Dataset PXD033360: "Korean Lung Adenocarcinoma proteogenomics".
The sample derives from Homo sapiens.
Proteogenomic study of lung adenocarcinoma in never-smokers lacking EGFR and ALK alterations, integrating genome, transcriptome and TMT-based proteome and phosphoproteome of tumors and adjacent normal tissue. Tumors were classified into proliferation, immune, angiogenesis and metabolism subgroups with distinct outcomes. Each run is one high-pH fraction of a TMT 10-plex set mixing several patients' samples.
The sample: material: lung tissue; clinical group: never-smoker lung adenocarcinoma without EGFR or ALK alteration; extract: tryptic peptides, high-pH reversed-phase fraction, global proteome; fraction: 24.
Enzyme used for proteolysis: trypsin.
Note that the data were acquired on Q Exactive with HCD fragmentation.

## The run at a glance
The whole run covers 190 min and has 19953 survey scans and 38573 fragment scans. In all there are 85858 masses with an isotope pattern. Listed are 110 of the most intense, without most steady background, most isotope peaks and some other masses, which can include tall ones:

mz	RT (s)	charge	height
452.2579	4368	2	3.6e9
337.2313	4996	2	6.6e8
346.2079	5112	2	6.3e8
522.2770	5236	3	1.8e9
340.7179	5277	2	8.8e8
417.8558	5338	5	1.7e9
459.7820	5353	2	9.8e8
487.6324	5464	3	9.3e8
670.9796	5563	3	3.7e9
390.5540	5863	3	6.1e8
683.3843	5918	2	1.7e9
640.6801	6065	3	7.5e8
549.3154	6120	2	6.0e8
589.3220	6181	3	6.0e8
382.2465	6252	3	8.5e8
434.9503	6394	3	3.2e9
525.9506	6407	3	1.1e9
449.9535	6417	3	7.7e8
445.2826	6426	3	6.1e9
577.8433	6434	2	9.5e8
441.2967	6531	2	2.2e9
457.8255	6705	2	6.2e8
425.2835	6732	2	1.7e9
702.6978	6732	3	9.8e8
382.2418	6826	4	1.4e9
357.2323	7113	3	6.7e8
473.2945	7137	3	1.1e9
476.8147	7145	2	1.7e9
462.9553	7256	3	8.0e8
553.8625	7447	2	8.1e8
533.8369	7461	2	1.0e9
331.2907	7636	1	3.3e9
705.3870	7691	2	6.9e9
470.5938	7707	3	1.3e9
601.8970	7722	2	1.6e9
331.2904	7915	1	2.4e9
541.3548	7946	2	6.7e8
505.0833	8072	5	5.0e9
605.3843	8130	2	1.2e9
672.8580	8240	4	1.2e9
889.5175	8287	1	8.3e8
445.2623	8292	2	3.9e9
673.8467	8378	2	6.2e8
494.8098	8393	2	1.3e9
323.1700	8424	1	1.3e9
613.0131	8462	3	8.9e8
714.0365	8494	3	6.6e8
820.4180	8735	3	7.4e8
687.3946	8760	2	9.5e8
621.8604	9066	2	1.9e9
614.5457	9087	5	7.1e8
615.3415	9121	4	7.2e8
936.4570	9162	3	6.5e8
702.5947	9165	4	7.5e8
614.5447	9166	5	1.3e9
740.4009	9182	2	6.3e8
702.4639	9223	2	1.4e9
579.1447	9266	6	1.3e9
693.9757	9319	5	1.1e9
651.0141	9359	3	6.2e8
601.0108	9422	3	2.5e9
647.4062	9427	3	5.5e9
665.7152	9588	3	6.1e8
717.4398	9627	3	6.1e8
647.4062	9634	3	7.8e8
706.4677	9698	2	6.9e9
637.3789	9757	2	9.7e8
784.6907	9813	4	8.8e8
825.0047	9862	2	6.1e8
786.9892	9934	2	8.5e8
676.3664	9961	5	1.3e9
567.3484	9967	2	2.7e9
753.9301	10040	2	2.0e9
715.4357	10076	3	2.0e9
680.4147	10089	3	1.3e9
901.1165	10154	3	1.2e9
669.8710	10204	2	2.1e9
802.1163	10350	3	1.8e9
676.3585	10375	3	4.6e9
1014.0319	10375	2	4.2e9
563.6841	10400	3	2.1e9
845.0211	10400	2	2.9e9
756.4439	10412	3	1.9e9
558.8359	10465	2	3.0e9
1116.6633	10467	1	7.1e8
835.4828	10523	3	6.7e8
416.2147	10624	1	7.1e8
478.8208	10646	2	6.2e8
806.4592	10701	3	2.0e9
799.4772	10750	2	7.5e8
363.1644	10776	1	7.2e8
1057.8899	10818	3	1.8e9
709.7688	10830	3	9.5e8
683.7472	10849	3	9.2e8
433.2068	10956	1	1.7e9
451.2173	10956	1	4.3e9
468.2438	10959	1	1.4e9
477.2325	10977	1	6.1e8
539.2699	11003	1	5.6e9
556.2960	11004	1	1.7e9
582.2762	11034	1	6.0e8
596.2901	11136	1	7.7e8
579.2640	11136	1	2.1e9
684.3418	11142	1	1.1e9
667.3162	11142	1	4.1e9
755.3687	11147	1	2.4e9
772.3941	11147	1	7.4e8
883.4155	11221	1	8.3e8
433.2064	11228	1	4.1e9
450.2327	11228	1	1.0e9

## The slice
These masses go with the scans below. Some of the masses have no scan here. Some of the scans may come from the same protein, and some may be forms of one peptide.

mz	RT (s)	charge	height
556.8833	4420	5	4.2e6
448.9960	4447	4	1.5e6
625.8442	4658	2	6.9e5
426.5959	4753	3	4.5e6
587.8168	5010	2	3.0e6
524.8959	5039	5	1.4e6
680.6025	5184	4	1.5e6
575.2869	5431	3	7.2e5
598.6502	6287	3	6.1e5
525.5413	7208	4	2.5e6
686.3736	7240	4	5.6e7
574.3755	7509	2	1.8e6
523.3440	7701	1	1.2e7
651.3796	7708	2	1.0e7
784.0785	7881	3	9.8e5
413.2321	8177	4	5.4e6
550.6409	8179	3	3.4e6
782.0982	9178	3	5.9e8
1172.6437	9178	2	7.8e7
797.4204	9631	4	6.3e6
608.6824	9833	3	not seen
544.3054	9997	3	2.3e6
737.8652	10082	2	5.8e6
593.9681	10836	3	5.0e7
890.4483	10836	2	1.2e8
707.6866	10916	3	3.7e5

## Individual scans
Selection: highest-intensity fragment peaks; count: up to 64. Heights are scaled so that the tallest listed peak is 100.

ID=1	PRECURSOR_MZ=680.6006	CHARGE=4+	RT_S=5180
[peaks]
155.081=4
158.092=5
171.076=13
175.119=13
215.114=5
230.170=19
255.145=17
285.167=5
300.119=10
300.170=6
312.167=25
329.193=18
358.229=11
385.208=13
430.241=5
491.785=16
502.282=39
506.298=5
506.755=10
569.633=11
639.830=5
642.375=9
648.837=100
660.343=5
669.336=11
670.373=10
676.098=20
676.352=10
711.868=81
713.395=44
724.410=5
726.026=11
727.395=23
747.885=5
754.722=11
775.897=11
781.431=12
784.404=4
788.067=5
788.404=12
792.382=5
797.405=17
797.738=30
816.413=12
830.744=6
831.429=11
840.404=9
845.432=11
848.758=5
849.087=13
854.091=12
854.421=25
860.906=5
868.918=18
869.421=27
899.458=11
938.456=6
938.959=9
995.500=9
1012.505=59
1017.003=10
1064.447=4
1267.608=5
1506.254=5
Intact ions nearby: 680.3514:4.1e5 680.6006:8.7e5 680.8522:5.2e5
Matches:
* (+229.16)-GASGPAGVRGPNGDAGRPGEPGLMGPR with an M+3 precursor (confidence 0.65)
* (+229.16)-GASGPAGVRGPN(+0.98)GDAGRPGEPGLMGPR with an M+2 precursor (confidence 0.20)
A deamidated peptide is hard to tell from a heavier isotope of the unmodified one.
Matched peaks for the first candidate: y(1)-NH3 = 158.092, y(1) = 175.119, cleaved tag = 230.170, y(2)-NH3 = 255.145, internal AGR = 285.167, y(3)-NH3 = 312.167, y(3) = 329.193, b(2) = 358.229, b(9)^2 = 491.785, b(4) = 502.282, b(17)^3 = 569.633, a(6) = 642.375, b(6) = 670.373, b(14)^2 = 711.868, b(7) = 727.395, b(16)^2 = 775.897, b(17)-NH3^2 = 845.432, b(20)^2 = 995.500

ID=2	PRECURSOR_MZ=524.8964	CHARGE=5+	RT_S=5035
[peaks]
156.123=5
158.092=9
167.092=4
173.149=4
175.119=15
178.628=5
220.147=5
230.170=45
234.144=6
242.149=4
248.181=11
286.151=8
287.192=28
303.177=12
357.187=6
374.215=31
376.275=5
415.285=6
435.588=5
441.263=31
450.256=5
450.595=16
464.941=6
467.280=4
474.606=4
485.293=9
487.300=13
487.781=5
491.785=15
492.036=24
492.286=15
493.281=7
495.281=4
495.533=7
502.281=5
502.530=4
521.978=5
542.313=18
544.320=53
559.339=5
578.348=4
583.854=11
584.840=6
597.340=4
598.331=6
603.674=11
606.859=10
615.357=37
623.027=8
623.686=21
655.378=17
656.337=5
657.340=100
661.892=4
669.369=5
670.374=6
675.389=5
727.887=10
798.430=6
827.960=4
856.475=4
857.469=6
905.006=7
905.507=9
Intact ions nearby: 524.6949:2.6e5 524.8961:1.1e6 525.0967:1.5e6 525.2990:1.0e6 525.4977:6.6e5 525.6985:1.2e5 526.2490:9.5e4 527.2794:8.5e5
Matches:
* (+229.16)-GPTGDPGK(+229.16)NGDK(+229.16)GHAGLAGAR (confidence 0.99)
Matched peaks: y(1)-NH3 = 158.092, y(1) = 175.119, cleaved tag = 230.170, internal AGL = 242.149, y(3)-NH3 = 286.151, b(1) = 287.192, y(3) = 303.177, y(4)-NH3 = 357.187, y(4) = 374.215, internal GK(+229.16) = 415.285, b(3)-H2O = 467.280, b(3) = 485.293, y(5) = 487.300, b(4) = 542.313, y(6) = 544.320, y(10)^2 = 583.854, b(8)^2 = 584.840, y(7)-NH3 = 598.331, y(7) = 615.357, y(15)^3 = 623.027, b(13)^3 = 623.686, y(16)^3 = 655.378, b(5) = 657.340, b(14)^3 = 669.369, b(10)^2 = 670.374, b(11)^2 = 727.887, internal PGK(+229.16)NGD = 798.430

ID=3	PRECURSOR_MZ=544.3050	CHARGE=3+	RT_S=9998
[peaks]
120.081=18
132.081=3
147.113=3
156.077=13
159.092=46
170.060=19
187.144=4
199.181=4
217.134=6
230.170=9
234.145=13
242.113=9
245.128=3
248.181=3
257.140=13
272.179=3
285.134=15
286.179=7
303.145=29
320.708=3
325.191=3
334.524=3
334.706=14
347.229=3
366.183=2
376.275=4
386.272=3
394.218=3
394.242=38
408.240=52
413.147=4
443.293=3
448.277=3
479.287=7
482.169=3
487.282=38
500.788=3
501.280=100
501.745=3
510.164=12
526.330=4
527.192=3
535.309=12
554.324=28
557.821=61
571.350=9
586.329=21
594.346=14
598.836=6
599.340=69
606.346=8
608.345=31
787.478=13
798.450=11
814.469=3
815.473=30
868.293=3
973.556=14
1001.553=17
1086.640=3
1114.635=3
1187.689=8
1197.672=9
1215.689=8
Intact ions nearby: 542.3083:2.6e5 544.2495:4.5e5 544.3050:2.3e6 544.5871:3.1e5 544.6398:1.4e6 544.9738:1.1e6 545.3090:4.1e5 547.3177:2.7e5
Matches:
* (+229.16)-RGQPFWLTLHF (confidence 0.99)
Matched peaks: imm F = 120.081, imm W = 159.092, internal PF-CO = 217.134, cleaved tag = 230.170, internal PF = 245.128, y(2)-H2O = 285.134, b(3)^2 = 286.179, y(2) = 303.145, b(4)^2 = 334.706, b(1) = 386.272, b(5)^2 = 408.240, b(2) = 443.293, b(6)^2 = 501.280, b(3)-NH3 = 554.324, b(7)^2 = 557.821, b(3) = 571.350, b(8)-H2O^2 = 599.340, b(8)^2 = 608.345, a(5) = 787.478, b(5)-NH3 = 798.450, b(5) = 815.473, a(6) = 973.556, b(6) = 1001.553, a(7) = 1086.640, b(7) = 1114.635, a(8) = 1187.689, b(8)-H2O = 1197.672, b(8) = 1215.689

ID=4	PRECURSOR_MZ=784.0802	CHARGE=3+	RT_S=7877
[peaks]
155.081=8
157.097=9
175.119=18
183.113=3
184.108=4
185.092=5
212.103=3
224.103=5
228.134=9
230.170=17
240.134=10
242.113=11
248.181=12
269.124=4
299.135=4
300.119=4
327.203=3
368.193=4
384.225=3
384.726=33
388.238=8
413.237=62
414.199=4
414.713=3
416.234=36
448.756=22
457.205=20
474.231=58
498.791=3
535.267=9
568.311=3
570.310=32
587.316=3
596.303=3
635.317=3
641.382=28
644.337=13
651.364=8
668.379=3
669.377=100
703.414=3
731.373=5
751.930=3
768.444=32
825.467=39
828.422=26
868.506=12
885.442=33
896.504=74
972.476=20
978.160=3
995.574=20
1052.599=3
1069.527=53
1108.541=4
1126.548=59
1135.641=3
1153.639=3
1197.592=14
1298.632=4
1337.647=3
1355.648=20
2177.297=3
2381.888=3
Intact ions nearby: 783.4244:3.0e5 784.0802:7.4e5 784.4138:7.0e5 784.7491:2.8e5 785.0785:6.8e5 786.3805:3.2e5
Matches:
* (+229.16)-GEPGVVGAVGTAGPSGPSGLP(+15.99)GER (confidence 0.70)
* none of these (confidence 0.30)
Matched peaks: internal PG = 155.081, internal GV = 157.097, y(1) = 175.119, internal PS = 185.092, internal GPS-H2O = 224.103, internal VGA = 228.134, cleaved tag = 230.170, internal GPS = 242.113, internal GPSG = 299.135, internal P(+15.99)GE = 300.119, internal VVGA = 327.203, a(2) = 388.238, y(8)^2 = 414.713, b(2) = 416.234, y(4)-NH3 = 457.205, y(4) = 474.231, y(11)^2 = 535.267, b(4) = 570.310, y(5) = 587.316, a(5) = 641.382, y(6) = 644.337, b(5)-H2O = 651.364, b(5) = 669.377, y(7) = 731.373, b(6) = 768.444, b(7) = 825.467, y(8) = 828.422, a(8) = 868.506, y(9) = 885.442, b(8) = 896.504, y(10) = 972.476, b(9) = 995.574, b(10) = 1052.599, y(11) = 1069.527, y(12)-H2O = 1108.541, y(12) = 1126.548, b(11)-H2O = 1135.641, b(11) = 1153.639, y(13) = 1197.592, y(14) = 1298.632, y(15)-H2O = 1337.647, y(15) = 1355.648

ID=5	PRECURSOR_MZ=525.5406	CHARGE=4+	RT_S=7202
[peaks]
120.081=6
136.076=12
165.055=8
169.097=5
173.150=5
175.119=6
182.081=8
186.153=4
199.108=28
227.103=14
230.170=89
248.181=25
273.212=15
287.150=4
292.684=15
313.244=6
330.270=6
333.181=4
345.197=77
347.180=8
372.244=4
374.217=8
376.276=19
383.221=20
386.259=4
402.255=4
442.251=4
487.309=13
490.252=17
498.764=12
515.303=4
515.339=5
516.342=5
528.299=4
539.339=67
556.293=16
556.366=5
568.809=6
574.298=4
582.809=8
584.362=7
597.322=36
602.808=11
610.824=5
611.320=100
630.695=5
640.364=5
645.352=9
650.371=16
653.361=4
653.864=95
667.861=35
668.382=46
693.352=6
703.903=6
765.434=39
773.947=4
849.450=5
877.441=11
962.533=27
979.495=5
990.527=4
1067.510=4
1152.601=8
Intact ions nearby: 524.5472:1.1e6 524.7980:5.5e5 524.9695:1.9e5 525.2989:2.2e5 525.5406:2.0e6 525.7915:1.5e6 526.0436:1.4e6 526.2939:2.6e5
Matches:
* (+229.16)-DPNHFRPAGLPEK(+229.16)Y (confidence 0.99)
Matched peaks: imm F = 120.081, imm Y = 136.076, internal PA = 169.097, y(1) = 182.081, internal PE-CO = 199.108, internal PE = 227.103, cleaved tag = 230.170, b(1) = 345.197, b(4)^2 = 347.180, y(4)-H2O^2 = 374.217, y(4)^2 = 383.221, b(2) = 442.251, internal EK(+229.16) = 487.309, b(6)-NH3^2 = 490.252, b(6)^2 = 498.764, a(3) = 528.299, y(2) = 539.339, b(3) = 556.293, b(8)-NH3^2 = 574.298, b(8)^2 = 582.809, internal PEK(+229.16) = 584.362, b(9)-NH3^2 = 602.808, b(9)^2 = 611.320, y(3)-H2O = 650.371, b(10)^2 = 667.861, y(3) = 668.382, b(4) = 693.352, y(10)^2 = 703.903, y(4) = 765.434, b(6)-NH3 = 979.495

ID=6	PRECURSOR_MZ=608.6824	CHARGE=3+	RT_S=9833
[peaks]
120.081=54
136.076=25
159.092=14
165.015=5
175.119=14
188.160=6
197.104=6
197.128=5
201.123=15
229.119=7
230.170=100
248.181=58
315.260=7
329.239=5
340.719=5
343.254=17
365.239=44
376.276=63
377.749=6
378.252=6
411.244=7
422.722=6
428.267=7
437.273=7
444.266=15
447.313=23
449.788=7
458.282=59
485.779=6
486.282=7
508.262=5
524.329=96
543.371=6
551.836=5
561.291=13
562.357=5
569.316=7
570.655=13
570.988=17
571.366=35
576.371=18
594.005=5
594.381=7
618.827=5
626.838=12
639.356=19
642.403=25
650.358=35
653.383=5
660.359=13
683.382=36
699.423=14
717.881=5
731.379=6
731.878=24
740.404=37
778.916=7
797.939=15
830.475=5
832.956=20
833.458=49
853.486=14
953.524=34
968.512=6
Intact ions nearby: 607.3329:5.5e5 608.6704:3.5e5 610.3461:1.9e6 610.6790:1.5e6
Matches: none found

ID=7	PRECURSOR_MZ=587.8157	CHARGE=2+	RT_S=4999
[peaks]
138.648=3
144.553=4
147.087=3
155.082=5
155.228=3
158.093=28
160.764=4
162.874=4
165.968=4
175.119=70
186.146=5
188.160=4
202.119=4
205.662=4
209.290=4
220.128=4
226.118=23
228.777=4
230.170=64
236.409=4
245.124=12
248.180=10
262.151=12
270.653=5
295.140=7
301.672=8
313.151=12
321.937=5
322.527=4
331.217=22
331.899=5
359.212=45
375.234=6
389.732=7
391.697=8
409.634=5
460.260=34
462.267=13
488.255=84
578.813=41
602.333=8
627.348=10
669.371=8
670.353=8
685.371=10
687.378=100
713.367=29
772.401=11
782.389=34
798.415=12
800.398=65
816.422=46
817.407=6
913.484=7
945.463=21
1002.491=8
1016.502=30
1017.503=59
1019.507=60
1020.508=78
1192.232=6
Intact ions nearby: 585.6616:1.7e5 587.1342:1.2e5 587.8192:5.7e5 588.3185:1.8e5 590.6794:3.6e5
Matches:
* (+229.16)-EEPQSISR (confidence 0.99)
Matched peaks: y(1)-NH3 = 158.093, y(1) = 175.119, internal PQ = 226.118, cleaved tag = 230.170, y(2)-NH3 = 245.124, y(2) = 262.151, internal PQS-H2O = 295.140, internal PQS = 313.151, a(1) = 331.217, b(1) = 359.212, y(3) = 375.234, a(2) = 460.260, y(4) = 462.267, b(2) = 488.255, prec-H2O^2 = 578.813, y(6)-H2O = 669.371, y(6)-NH3 = 670.353, a(4) = 685.371, y(6) = 687.378, b(4) = 713.367, a(5) = 772.401, b(5)-H2O = 782.389, y(7)-H2O = 798.415, b(5) = 800.398, y(7) = 816.422, b(6) = 913.484

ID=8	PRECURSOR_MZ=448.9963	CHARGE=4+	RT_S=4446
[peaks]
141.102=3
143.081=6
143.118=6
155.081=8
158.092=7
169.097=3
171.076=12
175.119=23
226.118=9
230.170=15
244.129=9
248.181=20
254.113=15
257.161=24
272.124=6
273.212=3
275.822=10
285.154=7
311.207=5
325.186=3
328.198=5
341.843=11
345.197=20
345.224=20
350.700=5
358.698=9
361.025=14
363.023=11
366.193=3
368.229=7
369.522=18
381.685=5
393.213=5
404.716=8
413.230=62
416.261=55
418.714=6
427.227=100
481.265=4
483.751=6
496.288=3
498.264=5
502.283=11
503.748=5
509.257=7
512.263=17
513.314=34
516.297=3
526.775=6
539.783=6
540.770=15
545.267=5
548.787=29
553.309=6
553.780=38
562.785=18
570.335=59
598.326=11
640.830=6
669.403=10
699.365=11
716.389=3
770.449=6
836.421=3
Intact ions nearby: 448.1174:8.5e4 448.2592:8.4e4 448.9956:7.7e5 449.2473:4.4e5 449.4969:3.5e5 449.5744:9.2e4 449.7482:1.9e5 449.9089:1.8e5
Matches:
* (+229.16)-DGRTGHP(+15.99)GTVGPAGIR (confidence 0.90)
Matched peaks: internal PA-CO = 141.102, internal P(+15.99)G-CO = 143.081, internal GP = 155.081, y(1)-NH3 = 158.092, internal PA = 169.097, internal P(+15.99)G = 171.076, y(1) = 175.119, internal GPA = 226.118, cleaved tag = 230.170, internal P(+15.99)GT-H2O = 254.113, y(5)^2 = 257.161, internal P(+15.99)GT = 272.124, b(6)^3 = 285.154, internal VGPA = 325.186, y(3)-NH3 = 328.198, b(8)^3 = 341.843, b(1) = 345.197, y(3) = 345.224, b(5)^2 = 358.698, y(4) = 416.261, b(6)-NH3^2 = 418.714, b(6)^2 = 427.227, b(7)^2 = 483.751, y(5)-NH3 = 496.288, b(8)-NH3^2 = 503.748, b(8)^2 = 512.263, y(5) = 513.314, y(6)-NH3 = 553.309, b(9)-H2O^2 = 553.780, b(9)^2 = 562.785, y(6) = 570.335, prec^3 = 598.326, b(11)^2 = 640.830, y(7) = 669.403, b(5)-NH3 = 699.365, b(5) = 716.389, y(8) = 770.449, b(6)-NH3 = 836.421

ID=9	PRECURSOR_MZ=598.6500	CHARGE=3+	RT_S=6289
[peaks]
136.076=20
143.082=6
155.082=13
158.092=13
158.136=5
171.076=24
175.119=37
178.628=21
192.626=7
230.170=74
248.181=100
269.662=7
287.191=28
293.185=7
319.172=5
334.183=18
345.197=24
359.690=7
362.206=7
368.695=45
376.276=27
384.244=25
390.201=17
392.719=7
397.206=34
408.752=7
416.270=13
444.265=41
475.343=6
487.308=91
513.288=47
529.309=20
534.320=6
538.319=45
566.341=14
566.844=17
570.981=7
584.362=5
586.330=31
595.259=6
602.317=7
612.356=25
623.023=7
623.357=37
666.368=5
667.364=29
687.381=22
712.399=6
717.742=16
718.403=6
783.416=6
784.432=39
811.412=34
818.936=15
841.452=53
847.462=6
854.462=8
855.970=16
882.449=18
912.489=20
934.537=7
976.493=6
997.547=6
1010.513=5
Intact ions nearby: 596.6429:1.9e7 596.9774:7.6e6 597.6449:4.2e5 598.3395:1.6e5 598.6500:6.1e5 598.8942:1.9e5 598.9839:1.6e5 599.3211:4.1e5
Matches:
* (+229.16)-GPPGESGAAGPTGPIGSR (confidence 0.99)
Matched peaks: y(1)-NH3 = 158.092, y(1) = 175.119, cleaved tag = 230.170, b(1) = 287.191, y(3) = 319.172, b(2) = 384.244, y(8)^2 = 392.719, y(5) = 529.309, b(4) = 538.319, y(6) = 586.330, b(5) = 667.364, y(7) = 687.381, a(7) = 783.416, y(8) = 784.432, b(7) = 811.412, y(9) = 841.452, a(8) = 854.462, b(8) = 882.449, y(10) = 912.489, b(10) = 1010.513

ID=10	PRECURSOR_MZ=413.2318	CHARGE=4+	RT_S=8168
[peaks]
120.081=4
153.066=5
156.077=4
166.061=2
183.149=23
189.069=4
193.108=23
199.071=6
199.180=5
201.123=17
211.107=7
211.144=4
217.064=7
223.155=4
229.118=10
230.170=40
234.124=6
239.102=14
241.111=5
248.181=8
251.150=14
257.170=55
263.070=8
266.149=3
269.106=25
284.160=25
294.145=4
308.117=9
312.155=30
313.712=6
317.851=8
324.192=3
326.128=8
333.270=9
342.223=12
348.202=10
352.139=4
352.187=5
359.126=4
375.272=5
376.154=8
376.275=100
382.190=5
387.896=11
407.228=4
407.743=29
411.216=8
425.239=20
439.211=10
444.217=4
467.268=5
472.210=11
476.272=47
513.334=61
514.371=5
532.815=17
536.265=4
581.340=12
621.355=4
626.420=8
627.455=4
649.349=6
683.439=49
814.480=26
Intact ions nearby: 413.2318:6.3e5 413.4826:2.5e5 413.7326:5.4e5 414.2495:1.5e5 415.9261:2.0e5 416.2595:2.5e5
Matches:
* M(+15.99)DLLPLHMGLHK(+229.16) (confidence 0.99)
Matched peaks: internal LP-CO = 183.149, internal MG = 189.069, b(2)-CH4SO = 199.071, internal DL-CO = 201.123, internal LP = 211.144, internal LH-CO = 223.155, internal DL = 229.118, cleaved tag = 230.170, internal HM-CO = 241.111, internal LH = 251.150, y(2)^2 = 257.170, b(2) = 263.070, internal HM = 269.106, b(3)-CH4SO = 312.155, y(3)^2 = 313.712, y(6)^3 = 317.851, internal HMG = 326.128, y(4)^2 = 342.223, internal PLH = 348.202, b(3) = 376.154, y(1) = 376.275, internal LHM = 382.190, y(8)^3 = 387.896, y(5)^2 = 407.743, b(4)-CH4SO = 425.239, internal LHMG = 439.211, y(6)^2 = 476.272, y(2) = 513.334, y(7)^2 = 532.815, internal PLHMG = 536.265, y(8)^2 = 581.340, y(3) = 626.420, internal PLHMGL = 649.349, y(4) = 683.439, y(5) = 814.480

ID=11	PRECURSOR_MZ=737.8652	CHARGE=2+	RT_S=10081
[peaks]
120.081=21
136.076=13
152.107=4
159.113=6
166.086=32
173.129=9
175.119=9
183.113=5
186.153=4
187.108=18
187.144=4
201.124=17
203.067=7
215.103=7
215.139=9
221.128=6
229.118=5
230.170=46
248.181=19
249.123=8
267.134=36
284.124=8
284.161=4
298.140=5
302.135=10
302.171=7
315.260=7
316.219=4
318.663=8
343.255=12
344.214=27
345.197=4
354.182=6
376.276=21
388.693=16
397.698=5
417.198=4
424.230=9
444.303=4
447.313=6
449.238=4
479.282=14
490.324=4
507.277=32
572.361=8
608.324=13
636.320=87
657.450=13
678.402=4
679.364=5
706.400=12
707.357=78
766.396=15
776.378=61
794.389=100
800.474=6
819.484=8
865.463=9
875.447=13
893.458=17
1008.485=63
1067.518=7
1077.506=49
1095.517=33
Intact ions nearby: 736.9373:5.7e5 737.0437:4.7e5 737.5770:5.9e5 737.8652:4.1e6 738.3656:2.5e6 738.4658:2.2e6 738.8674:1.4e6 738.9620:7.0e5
Matches:
* (+229.16)-NYEASVDSLTF (confidence 0.99)
Matched peaks: imm F = 120.081, imm Y = 136.076, internal SV-CO = 159.113, y(1) = 166.086, internal SL-CO = 173.129, internal SL-H2O = 183.113, internal SV = 187.108, internal LT-CO = 187.144, internal SL = 201.124, internal DS = 203.067, internal VD = 215.103, internal LT = 215.139, cleaved tag = 230.170, y(2)-H2O = 249.123, y(2) = 267.134, internal SVD-H2O = 284.124, internal SLT-H2O = 284.161, internal SVD = 302.135, internal SLT = 302.171, a(1) = 316.219, b(1) = 344.214, internal DSLT = 417.198, y(4)-H2O = 449.238, a(2) = 479.282, b(2) = 507.277, a(3) = 608.324, b(3) = 636.320, a(4) = 679.364, b(4) = 707.357, a(5) = 766.396, b(5)-H2O = 776.378, b(5) = 794.389, a(6) = 865.463, b(6)-H2O = 875.447, b(6) = 893.458, b(7) = 1008.485, a(8) = 1067.518, b(8)-H2O = 1077.506, b(8) = 1095.517

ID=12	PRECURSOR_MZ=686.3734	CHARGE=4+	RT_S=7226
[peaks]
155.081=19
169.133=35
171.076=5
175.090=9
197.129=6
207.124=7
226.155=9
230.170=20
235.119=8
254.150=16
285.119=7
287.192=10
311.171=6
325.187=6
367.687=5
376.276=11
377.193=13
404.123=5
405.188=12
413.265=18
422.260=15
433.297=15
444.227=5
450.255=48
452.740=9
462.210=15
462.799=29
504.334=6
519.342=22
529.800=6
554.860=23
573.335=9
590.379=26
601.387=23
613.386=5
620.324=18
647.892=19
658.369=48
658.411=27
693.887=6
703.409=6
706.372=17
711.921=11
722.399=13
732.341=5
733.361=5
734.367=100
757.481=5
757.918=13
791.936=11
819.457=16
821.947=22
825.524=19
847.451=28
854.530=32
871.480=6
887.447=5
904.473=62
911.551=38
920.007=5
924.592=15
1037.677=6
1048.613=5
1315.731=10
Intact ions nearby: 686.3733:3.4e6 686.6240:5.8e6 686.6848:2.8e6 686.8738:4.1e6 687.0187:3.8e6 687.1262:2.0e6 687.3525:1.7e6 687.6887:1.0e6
Matches:
* (+229.16)-GYP(+15.99)GNIGPVGAAGAP(+15.99)GPHGPVGPAGK(+229.16) (confidence 0.70)
* none of these (confidence 0.30)
Matched peaks: internal GP = 155.081, internal PV-CO = 169.133, internal P(+15.99)G = 171.076, internal PV = 197.129, internal PH-CO = 207.124, cleaved tag = 230.170, internal PH = 235.119, internal GPV = 254.150, internal P(+15.99)GN = 285.119, b(1) = 287.192, internal GPVG = 311.171, internal PVGA = 325.187, y(1) = 376.276, internal P(+15.99)GPH = 405.188, a(2) = 422.260, y(2) = 433.297, b(2) = 450.255, internal P(+15.99)GPHG = 462.210, y(3) = 504.334, y(10)^2 = 573.335, y(4) = 601.387, b(4) = 620.324, y(12)^2 = 658.369, y(5) = 658.411, y(13)^2 = 693.887, a(5) = 706.372, y(14)^2 = 722.399, b(5) = 734.367, y(6) = 757.481, y(15)^2 = 757.918, a(6) = 819.457, y(17)^2 = 821.947, b(6) = 847.451, y(7) = 854.530, y(18)^2 = 871.480, b(7)-NH3 = 887.447, b(7) = 904.473, y(8) = 911.551, y(19)^2 = 920.007, y(9) = 1048.613, y(12) = 1315.731

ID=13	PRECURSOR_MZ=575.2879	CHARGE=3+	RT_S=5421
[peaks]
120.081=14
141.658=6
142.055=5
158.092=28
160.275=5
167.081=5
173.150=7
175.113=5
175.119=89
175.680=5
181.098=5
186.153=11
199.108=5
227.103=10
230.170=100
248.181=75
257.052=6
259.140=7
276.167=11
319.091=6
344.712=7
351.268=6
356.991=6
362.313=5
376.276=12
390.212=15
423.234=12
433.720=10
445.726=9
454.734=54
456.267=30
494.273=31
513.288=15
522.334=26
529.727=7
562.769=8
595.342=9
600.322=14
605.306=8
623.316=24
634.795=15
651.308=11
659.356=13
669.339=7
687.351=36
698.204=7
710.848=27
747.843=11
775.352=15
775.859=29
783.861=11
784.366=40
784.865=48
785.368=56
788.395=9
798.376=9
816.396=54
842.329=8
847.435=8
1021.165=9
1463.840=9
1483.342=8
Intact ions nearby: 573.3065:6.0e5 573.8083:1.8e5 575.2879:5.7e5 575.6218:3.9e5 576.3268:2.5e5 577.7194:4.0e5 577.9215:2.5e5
Matches:
* (+229.16)-PEGSSEEREAFTR (confidence 0.99)
Matched peaks: imm F = 120.081, y(1)-NH3 = 158.092, y(1) = 175.119, cleaved tag = 230.170, y(2)-NH3 = 259.140, y(2) = 276.167, y(6)^2 = 390.212, y(3) = 423.234, y(7)-H2O^2 = 445.726, y(7)^2 = 454.734, b(2) = 456.267, y(4) = 494.273, b(3) = 513.288, y(9)^2 = 562.769, b(4) = 600.322, y(5)-H2O = 605.306, y(5) = 623.316, y(11)^2 = 634.795, b(10)^2 = 651.308, a(5) = 659.356, b(5)-H2O = 669.339, b(5) = 687.351, a(6) = 788.395, b(6) = 816.396

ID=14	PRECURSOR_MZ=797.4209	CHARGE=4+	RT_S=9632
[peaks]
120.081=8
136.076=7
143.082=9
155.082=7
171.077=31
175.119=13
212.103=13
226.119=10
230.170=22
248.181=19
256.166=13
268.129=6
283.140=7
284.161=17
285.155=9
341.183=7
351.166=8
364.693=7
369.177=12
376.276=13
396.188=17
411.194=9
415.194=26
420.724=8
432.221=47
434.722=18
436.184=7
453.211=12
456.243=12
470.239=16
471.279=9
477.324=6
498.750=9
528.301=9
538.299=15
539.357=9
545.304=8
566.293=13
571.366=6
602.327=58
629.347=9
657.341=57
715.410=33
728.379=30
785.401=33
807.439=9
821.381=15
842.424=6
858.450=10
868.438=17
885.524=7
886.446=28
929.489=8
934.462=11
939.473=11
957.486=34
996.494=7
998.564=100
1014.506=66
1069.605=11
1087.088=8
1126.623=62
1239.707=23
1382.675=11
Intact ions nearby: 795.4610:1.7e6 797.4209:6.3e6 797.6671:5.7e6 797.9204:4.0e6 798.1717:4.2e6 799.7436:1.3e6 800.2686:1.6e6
Matches:
* (+229.16)-GPSGEAGTAGPP(+15.99)GTP(+15.99)GPQGLLGAP(+15.99)GILGLP(+15.99)GSR (confidence 0.65)
* none of these (confidence 0.35)
Matched peaks: internal P(+15.99)G-CO = 143.082, internal GP = 155.082, internal P(+15.99)G = 171.077, y(1) = 175.119, internal PQ = 226.119, cleaved tag = 230.170, internal GPP(+15.99) = 268.129, internal GPQ = 283.140, internal P(+15.99)GI = 284.161, internal GLP(+15.99)G = 341.183, internal PP(+15.99)GT = 369.177, internal P(+15.99)GPQ = 396.188, y(4)-NH3 = 415.194, y(4) = 432.221, internal P(+15.99)GPQG = 453.211, b(3) = 471.279, b(4) = 528.301, y(5) = 545.304, internal P(+15.99)GPQGL = 566.293, y(6) = 602.327, a(5) = 629.347, b(5) = 657.341, y(7) = 715.410, b(6) = 728.379, b(7) = 785.401, a(8) = 858.450, b(8)-H2O = 868.438, y(9) = 885.524, b(8) = 886.446, a(9) = 929.489, b(9)-H2O = 939.473, b(9) = 957.486, b(10)-H2O = 996.494, y(10) = 998.564, b(10) = 1014.506, y(11) = 1069.605, y(23)^2 = 1087.088, y(12) = 1126.623, y(13) = 1239.707, b(14) = 1382.675

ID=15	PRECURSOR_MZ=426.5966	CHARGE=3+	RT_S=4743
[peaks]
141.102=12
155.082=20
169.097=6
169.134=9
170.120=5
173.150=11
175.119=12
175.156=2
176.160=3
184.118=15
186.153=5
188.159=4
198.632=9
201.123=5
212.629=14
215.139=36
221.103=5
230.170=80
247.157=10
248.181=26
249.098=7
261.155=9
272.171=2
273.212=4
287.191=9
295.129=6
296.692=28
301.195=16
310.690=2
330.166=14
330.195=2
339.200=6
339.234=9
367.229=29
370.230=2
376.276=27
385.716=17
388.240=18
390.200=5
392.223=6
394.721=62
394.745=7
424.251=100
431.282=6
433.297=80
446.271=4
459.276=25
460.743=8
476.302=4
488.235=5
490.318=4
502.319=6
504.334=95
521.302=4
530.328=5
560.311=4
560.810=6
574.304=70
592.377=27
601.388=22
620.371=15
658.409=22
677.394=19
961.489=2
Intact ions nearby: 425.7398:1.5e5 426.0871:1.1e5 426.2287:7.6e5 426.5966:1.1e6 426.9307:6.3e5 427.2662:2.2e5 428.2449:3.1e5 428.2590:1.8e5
Matches:
* (+229.16)-HGPVGPAGK(+229.16) (confidence 0.99)
Matched peaks: internal PA-CO = 141.102, internal GP = 155.082, internal PA = 169.097, b(1)^2 = 184.118, b(2)^2 = 212.629, cleaved tag = 230.170, b(3)^2 = 261.155, y(4)^2 = 301.195, b(4)^2 = 310.690, b(5)-H2O^2 = 330.195, b(5)^2 = 339.200, a(1) = 339.234, b(1) = 367.229, y(1) = 376.276, b(2) = 424.251, y(2) = 433.297, y(3) = 504.334, b(3) = 521.302, a(4) = 592.377, y(4) = 601.388, b(4) = 620.371, y(5) = 658.409, b(5) = 677.394

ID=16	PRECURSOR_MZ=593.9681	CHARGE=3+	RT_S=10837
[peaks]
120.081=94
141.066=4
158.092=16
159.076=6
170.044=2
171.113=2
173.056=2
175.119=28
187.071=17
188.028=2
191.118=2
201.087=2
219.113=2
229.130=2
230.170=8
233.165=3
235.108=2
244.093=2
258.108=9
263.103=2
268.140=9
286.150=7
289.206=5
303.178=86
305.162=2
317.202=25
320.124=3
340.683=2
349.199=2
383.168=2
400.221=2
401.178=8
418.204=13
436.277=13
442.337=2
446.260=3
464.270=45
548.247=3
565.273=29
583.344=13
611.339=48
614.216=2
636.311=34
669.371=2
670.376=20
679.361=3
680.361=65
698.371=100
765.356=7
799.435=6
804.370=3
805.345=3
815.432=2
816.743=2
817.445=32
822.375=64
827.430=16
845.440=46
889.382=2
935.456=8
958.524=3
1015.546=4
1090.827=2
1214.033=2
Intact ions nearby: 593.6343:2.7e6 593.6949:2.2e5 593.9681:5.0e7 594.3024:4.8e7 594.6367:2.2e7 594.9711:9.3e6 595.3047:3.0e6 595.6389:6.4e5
Matches:
* (+229.16)-SFFSFLGEAFDGAR (confidence 0.99)
Matched peaks: imm F = 120.081, y(1)-NH3 = 158.092, internal GE-CO = 159.076, internal LG = 171.113, internal DG = 173.056, y(1) = 175.119, internal GE = 187.071, internal AF-CO = 191.118, internal EA = 201.087, internal AF = 219.113, y(2)-NH3 = 229.130, cleaved tag = 230.170, internal FS = 235.108, internal DGA = 244.093, internal GEA = 258.108, internal FD = 263.103, y(3)-NH3 = 286.150, a(1) = 289.206, y(3) = 303.178, b(1) = 317.202, internal FDG = 320.124, y(4)-NH3 = 401.178, y(4) = 418.204, a(2) = 436.277, b(2)-H2O = 446.260, b(2) = 464.270, y(5)-NH3 = 548.247, y(5) = 565.273, a(3) = 583.344, b(3) = 611.339, y(6) = 636.311, a(4) = 670.376, b(4)-H2O = 680.361, b(4) = 698.371, y(7) = 765.356, y(8)-H2O = 804.370, y(8)-NH3 = 805.345, a(5) = 817.445, y(8) = 822.375, b(5)-H2O = 827.430, b(5) = 845.440, y(9) = 935.456, b(6) = 958.524, b(7) = 1015.546

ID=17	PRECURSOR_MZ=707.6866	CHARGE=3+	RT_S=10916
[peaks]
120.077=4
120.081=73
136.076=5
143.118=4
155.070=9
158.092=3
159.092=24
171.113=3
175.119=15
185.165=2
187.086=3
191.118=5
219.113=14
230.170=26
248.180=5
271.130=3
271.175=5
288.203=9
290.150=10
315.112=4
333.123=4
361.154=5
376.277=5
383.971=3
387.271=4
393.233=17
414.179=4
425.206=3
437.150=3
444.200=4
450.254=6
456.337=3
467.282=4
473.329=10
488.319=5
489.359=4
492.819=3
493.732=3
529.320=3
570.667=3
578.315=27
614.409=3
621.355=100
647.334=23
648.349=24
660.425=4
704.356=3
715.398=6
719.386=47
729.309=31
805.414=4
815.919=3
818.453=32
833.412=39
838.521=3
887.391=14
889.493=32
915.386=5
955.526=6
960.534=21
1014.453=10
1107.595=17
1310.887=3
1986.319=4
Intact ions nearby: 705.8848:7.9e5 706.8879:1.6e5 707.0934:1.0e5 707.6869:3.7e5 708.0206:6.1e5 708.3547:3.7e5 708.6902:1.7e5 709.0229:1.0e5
Matches:
* (+229.16)-YGQC(+47.98)WVFAAVAC(+57.02)TVLR (confidence 0.90)
Matched peaks: imm F = 120.081, imm Y = 136.076, internal AV-CO = 143.118, y(1)-NH3 = 158.092, imm W = 159.092, internal AV = 171.113, y(1) = 175.119, internal FA-CO = 191.118, internal FA = 219.113, cleaved tag = 230.170, y(2)-NH3 = 271.175, y(2) = 288.203, internal FAA = 290.150, internal AC(+57.02)T-H2O = 315.112, internal AC(+57.02)T = 333.123, internal C(+57.02)TV = 361.154, y(3) = 387.271, b(1) = 393.233, internal C(+47.98)WV = 437.150, b(2) = 450.254, y(4) = 488.319, b(3) = 578.315, y(5) = 648.349, y(6) = 719.386, b(4) = 729.309, y(7) = 818.453, a(5) = 887.391, y(8) = 889.493, b(5) = 915.386, y(9) = 960.534, b(6) = 1014.453, y(10) = 1107.595

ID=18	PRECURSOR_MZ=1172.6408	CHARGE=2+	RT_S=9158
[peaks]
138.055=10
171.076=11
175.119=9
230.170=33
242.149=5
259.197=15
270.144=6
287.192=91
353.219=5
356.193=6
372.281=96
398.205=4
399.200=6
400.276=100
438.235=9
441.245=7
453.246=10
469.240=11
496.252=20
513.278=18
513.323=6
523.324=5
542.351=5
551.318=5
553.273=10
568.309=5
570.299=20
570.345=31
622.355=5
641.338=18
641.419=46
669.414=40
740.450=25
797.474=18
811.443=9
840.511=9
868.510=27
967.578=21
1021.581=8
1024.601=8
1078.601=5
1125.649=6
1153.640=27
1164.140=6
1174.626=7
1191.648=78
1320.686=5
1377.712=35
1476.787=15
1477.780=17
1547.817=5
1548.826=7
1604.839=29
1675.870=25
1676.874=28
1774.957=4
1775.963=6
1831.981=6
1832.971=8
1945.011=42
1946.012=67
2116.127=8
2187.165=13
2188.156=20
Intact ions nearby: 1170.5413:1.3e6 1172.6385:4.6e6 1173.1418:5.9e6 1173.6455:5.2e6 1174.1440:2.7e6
Matches:
* (+229.16)-GLP(+15.99)GVAGAVGEP(+15.99)GPLGIAGPP(+15.99)GAR (confidence 0.75)
* none of these (confidence 0.25)
Matched peaks: internal P(+15.99)G = 171.076, y(1) = 175.119, cleaved tag = 230.170, internal GIA = 242.149, a(1) = 259.197, internal P(+15.99)GV = 270.144, b(1) = 287.192, a(2) = 372.281, internal P(+15.99)GVAG = 398.205, y(4)-NH3 = 399.200, b(2) = 400.276, internal P(+15.99)GPLG = 438.235, internal P(+15.99)GVAGA = 469.240, y(5)-NH3 = 496.252, y(5) = 513.278, b(3) = 513.323, a(4) = 542.351, internal P(+15.99)GPLGI = 551.318, y(6)-NH3 = 553.273, y(6) = 570.299, b(4) = 570.345, y(7) = 641.338, a(5) = 641.419, b(5) = 669.414, b(6) = 740.450, b(7) = 797.474, y(9) = 811.443, a(8) = 840.511, b(8) = 868.510, b(9) = 967.578, y(11) = 1021.581, b(10) = 1024.601, y(12) = 1078.601, a(11) = 1125.649, b(11) = 1153.640, prec-NH3^2 = 1164.140, y(13)-NH3 = 1174.626, y(13) = 1191.648, y(14) = 1320.686, y(15) = 1377.712, y(16) = 1476.787, y(16) M+1 = 1477.780, y(17) = 1547.817, y(17) M+1 = 1548.826, y(18) = 1604.839, y(19) = 1675.870, y(19) M+1 = 1676.874, y(22) = 1945.011, y(22) M+1 = 1946.012

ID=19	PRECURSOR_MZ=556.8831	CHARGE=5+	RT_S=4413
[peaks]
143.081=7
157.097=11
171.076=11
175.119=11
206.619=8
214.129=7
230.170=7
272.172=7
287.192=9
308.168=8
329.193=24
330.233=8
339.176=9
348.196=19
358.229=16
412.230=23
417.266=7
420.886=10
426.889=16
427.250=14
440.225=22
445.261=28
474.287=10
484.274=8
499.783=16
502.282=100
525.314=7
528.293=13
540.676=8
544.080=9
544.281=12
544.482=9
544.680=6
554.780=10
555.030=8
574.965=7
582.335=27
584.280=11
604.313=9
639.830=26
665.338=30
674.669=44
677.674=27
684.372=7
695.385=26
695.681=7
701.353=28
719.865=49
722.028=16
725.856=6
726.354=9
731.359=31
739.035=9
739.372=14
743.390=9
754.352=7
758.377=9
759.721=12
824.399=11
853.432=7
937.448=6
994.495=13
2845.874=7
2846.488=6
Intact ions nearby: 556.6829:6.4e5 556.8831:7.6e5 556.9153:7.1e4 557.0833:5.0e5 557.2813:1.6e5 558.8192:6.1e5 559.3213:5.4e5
Matches:
* (+229.16)-GASGP(+15.99)AGVRGPNGDAGRP(+15.99)GEP(+15.99)GLM(+15.99)GPR (confidence 0.40)
* none of these (confidence 0.60)
Matched peaks: internal GP(+15.99)-CO = 143.081, internal GV = 157.097, internal GP(+15.99) = 171.076, y(1) = 175.119, internal RG = 214.129, cleaved tag = 230.170, y(2) = 272.172, b(1) = 287.192, y(3) = 329.193, a(2) = 330.233, b(2) = 358.229, y(4)-CH4SO = 412.230, a(3) = 417.266, b(3)-H2O = 427.250, b(3) = 445.261, a(4) = 474.287, b(4)-H2O = 484.274, b(9)^2 = 499.783, b(4) = 502.282, y(5)-CH4SO = 525.314, b(10)^2 = 528.293, prec-CH4SO^5 = 544.080, prec-CH4SO^5 M+1 = 544.281, prec-CH4SO^5 M+2 = 544.482, prec-CH4SO^5 M+3 = 544.680, b(17)^3 = 574.965, y(6)-CH4SO = 582.335, b(20)^3 = 674.669, y(7)-CH4SO = 695.385, b(14)^2 = 719.865, b(22)^3 = 731.359, b(7) = 743.390, b(17)-NH3^2 = 853.432, y(10)-CH4SO = 994.495

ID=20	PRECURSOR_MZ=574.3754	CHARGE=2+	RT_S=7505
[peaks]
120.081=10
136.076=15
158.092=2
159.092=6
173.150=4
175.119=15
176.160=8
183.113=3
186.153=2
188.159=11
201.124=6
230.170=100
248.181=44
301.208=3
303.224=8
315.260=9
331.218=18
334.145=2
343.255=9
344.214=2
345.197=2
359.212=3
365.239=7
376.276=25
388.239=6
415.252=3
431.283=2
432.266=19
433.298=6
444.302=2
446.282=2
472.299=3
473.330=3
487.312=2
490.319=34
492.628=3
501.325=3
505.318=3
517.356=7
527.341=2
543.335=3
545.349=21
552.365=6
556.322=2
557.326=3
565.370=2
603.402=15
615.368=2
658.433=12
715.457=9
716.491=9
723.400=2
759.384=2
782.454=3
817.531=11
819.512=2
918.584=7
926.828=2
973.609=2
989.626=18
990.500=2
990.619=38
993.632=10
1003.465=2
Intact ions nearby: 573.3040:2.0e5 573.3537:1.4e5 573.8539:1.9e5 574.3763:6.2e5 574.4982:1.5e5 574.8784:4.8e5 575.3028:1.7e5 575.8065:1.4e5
Matches:
* (+229.16)-TTLLGGK(+229.16) (confidence 0.99)
Matched peaks: cleaved tag = 230.170, a(1) = 303.224, b(1) = 331.218, y(1) = 376.276, b(2) = 432.266, y(2) = 433.298, y(3) = 490.319, a(3) = 517.356, b(3)-H2O = 527.341, b(3) = 545.349, prec-H2O^2 = 565.370, y(4) = 603.402, b(4) = 658.433, b(5) = 715.457, y(5) = 716.491, y(6) = 817.531

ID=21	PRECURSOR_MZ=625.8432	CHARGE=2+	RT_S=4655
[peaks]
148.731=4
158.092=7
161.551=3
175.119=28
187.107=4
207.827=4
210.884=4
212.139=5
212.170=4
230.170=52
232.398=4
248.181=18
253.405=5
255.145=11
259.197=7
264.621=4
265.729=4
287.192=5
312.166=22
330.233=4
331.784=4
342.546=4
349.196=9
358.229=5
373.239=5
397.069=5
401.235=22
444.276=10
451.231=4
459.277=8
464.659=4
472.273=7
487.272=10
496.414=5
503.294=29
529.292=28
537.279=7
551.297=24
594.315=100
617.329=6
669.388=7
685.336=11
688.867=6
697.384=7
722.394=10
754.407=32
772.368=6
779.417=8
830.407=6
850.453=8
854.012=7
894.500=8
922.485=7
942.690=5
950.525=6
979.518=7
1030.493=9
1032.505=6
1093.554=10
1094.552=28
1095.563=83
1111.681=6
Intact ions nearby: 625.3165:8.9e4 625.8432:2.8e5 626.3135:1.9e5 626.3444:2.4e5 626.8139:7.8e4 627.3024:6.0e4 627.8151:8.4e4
Matches:
* (+229.16)-GNAGPAGPAGPR (confidence 0.99)
Matched peaks: y(1)-NH3 = 158.092, y(1) = 175.119, cleaved tag = 230.170, y(2)-NH3 = 255.145, a(1) = 259.197, b(1) = 287.192, y(3)-NH3 = 312.166, a(2) = 373.239, b(2) = 401.235, a(3) = 444.276, internal PAGPAG = 451.231, b(3) = 472.273, b(4) = 529.292, y(6)-NH3 = 537.279, prec-NH3^2 = 617.329, a(6) = 669.388, b(6) = 697.384, y(8) = 722.394, b(7) = 754.407, y(9) = 779.417, y(10) = 850.453, b(10) = 979.518

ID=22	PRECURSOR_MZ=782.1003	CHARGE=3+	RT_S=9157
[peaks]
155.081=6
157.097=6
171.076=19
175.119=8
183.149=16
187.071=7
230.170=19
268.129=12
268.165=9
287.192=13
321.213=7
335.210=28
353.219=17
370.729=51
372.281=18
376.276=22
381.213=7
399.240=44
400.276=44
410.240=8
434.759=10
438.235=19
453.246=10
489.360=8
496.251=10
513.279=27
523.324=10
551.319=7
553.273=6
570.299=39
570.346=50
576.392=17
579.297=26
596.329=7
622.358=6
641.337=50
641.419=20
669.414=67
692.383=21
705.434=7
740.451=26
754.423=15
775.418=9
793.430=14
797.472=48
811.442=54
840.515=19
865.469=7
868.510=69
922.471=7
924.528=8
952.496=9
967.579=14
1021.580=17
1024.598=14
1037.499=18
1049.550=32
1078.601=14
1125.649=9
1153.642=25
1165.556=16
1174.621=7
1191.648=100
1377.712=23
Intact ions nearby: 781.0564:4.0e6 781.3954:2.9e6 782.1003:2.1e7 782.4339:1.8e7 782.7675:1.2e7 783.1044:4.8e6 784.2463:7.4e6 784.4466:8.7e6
Matches:
* (+229.16)-GLP(+15.99)GVAGAVGEP(+15.99)GPLGIAGPP(+15.99)GAR (confidence 0.70)
* none of these (confidence 0.30)
Matched peaks: internal GP = 155.081, internal GV = 157.097, internal P(+15.99)G = 171.076, y(1) = 175.119, internal GE = 187.071, cleaved tag = 230.170, internal P(+15.99)GP = 268.129, internal GPL = 268.165, b(1) = 287.192, a(2) = 372.281, internal P(+15.99)GPL = 381.213, b(2) = 400.276, internal P(+15.99)GPLG = 438.235, y(5)-NH3 = 496.251, y(5) = 513.279, internal P(+15.99)GPLGI = 551.319, y(6)-NH3 = 553.273, y(6) = 570.299, b(4) = 570.346, y(13)^2 = 596.329, y(7) = 641.337, a(5) = 641.419, b(5) = 669.414, b(6) = 740.451, y(8) = 754.423, b(7) = 797.472, y(9) = 811.442, a(8) = 840.515, b(8) = 868.510, y(10) = 924.528, b(9) = 967.579, y(11) = 1021.580, b(10) = 1024.598, y(12) = 1078.601, a(11) = 1125.649, b(11) = 1153.642, y(13)-NH3 = 1174.621, y(13) = 1191.648, y(15) = 1377.712

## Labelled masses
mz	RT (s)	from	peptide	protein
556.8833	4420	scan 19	(+229.16)-GASGP(+15.99)AGVRGPNGDAGRP(+15.99)GEP(+15.99)GLM(+15.99)GPR (only a guess)	COL1A2, if the peptide is right
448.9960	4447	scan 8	(+229.16)-DGRTGHP(+15.99)GTVGPAGIR	COL1A2
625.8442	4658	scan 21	(+229.16)-GNAGPAGPAGPR	COL1A2
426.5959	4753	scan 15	(+229.16)-HGPVGPAGK(+229.16)	COL1A2
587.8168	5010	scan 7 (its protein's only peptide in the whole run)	(+229.16)-EEPQSISR	LDAF1 (rests on one peptide)
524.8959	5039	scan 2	(+229.16)-GPTGDPGK(+229.16)NGDK(+229.16)GHAGLAGAR	COL1A2
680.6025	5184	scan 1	(+229.16)-GASGPAGVRGPNGDAGRPGEPGLMGPR with an M+3 precursor (uncertain)	COL1A2
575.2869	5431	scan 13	(+229.16)-PEGSSEEREAFTR	TGM2
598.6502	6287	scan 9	(+229.16)-GPPGESGAAGPTGPIGSR	COL1A2
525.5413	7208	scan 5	(+229.16)-DPNHFRPAGLPEK(+229.16)Y	SAA1 (or a close relative)
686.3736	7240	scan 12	(+229.16)-GYP(+15.99)GNIGPVGAAGAP(+15.99)GPHGPVGPAGK(+229.16) (uncertain)	COL1A2, if the peptide is right
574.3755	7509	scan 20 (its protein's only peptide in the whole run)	(+229.16)-TTLLGGK(+229.16)	LENG9 (rests on one peptide)
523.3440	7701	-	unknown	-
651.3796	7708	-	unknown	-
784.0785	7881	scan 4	(+229.16)-GEPGVVGAVGTAGPSGPSGLP(+15.99)GER (uncertain)	COL1A2, if the peptide is right
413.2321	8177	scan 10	M(+15.99)DLLPLHMGLHK(+229.16)	TGM2
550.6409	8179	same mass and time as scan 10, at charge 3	M(+15.99)DLLPLHMGLHK(+229.16)	TGM2
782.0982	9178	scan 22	(+229.16)-GLP(+15.99)GVAGAVGEP(+15.99)GPLGIAGPP(+15.99)GAR (uncertain)	COL1A2, if the peptide is right
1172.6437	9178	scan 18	(+229.16)-GLP(+15.99)GVAGAVGEP(+15.99)GPLGIAGPP(+15.99)GAR (uncertain)	COL1A2, if the peptide is right
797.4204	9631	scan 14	(+229.16)-GPSGEAGTAGPP(+15.99)GTP(+15.99)GPQGLLGAP(+15.99)GILGLP(+15.99)GSR (uncertain)	COL1A2, if the peptide is right
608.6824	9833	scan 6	unknown	-
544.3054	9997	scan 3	(+229.16)-RGQPFWLTLHF	TGM2
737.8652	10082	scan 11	(+229.16)-NYEASVDSLTF	TGM2
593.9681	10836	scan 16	(+229.16)-SFFSFLGEAFDGAR	SAA1 (or a close relative)
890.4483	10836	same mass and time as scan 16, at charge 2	(+229.16)-SFFSFLGEAFDGAR	SAA1 (or a close relative)
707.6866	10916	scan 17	(+229.16)-YGQC(+47.98)WVFAAVAC(+57.02)TVLR	TGM2

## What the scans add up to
- Scans 1, 2, 8, 9, 15 and 21: 6 peptides of Collagen alpha-2(I) chain (COL1A2, P08123). These scans cover residues 271-282, 424-450, 499-519, 592-609, 966-974 and 1065-1080 of its 1366 residues. Scans 4, 12, 14, 18, 19 and 22 may belong here too.
- Scans 3, 10, 11, 13 and 17: 5 peptides of Protein-glutamine gamma-glutamyltransferase 2 (TGM2, P21980). These scans cover residues 35-45, 49-59, 274-289, 446-458 and 652-663 of its 687 residues.
- Scans 5 and 16: 2 peptides of Serum amyloid A-1 protein (SAA1, P0DJI8). These scans cover residues 20-33 and 109-122 of its 122 residues. Each could also come from a close relative.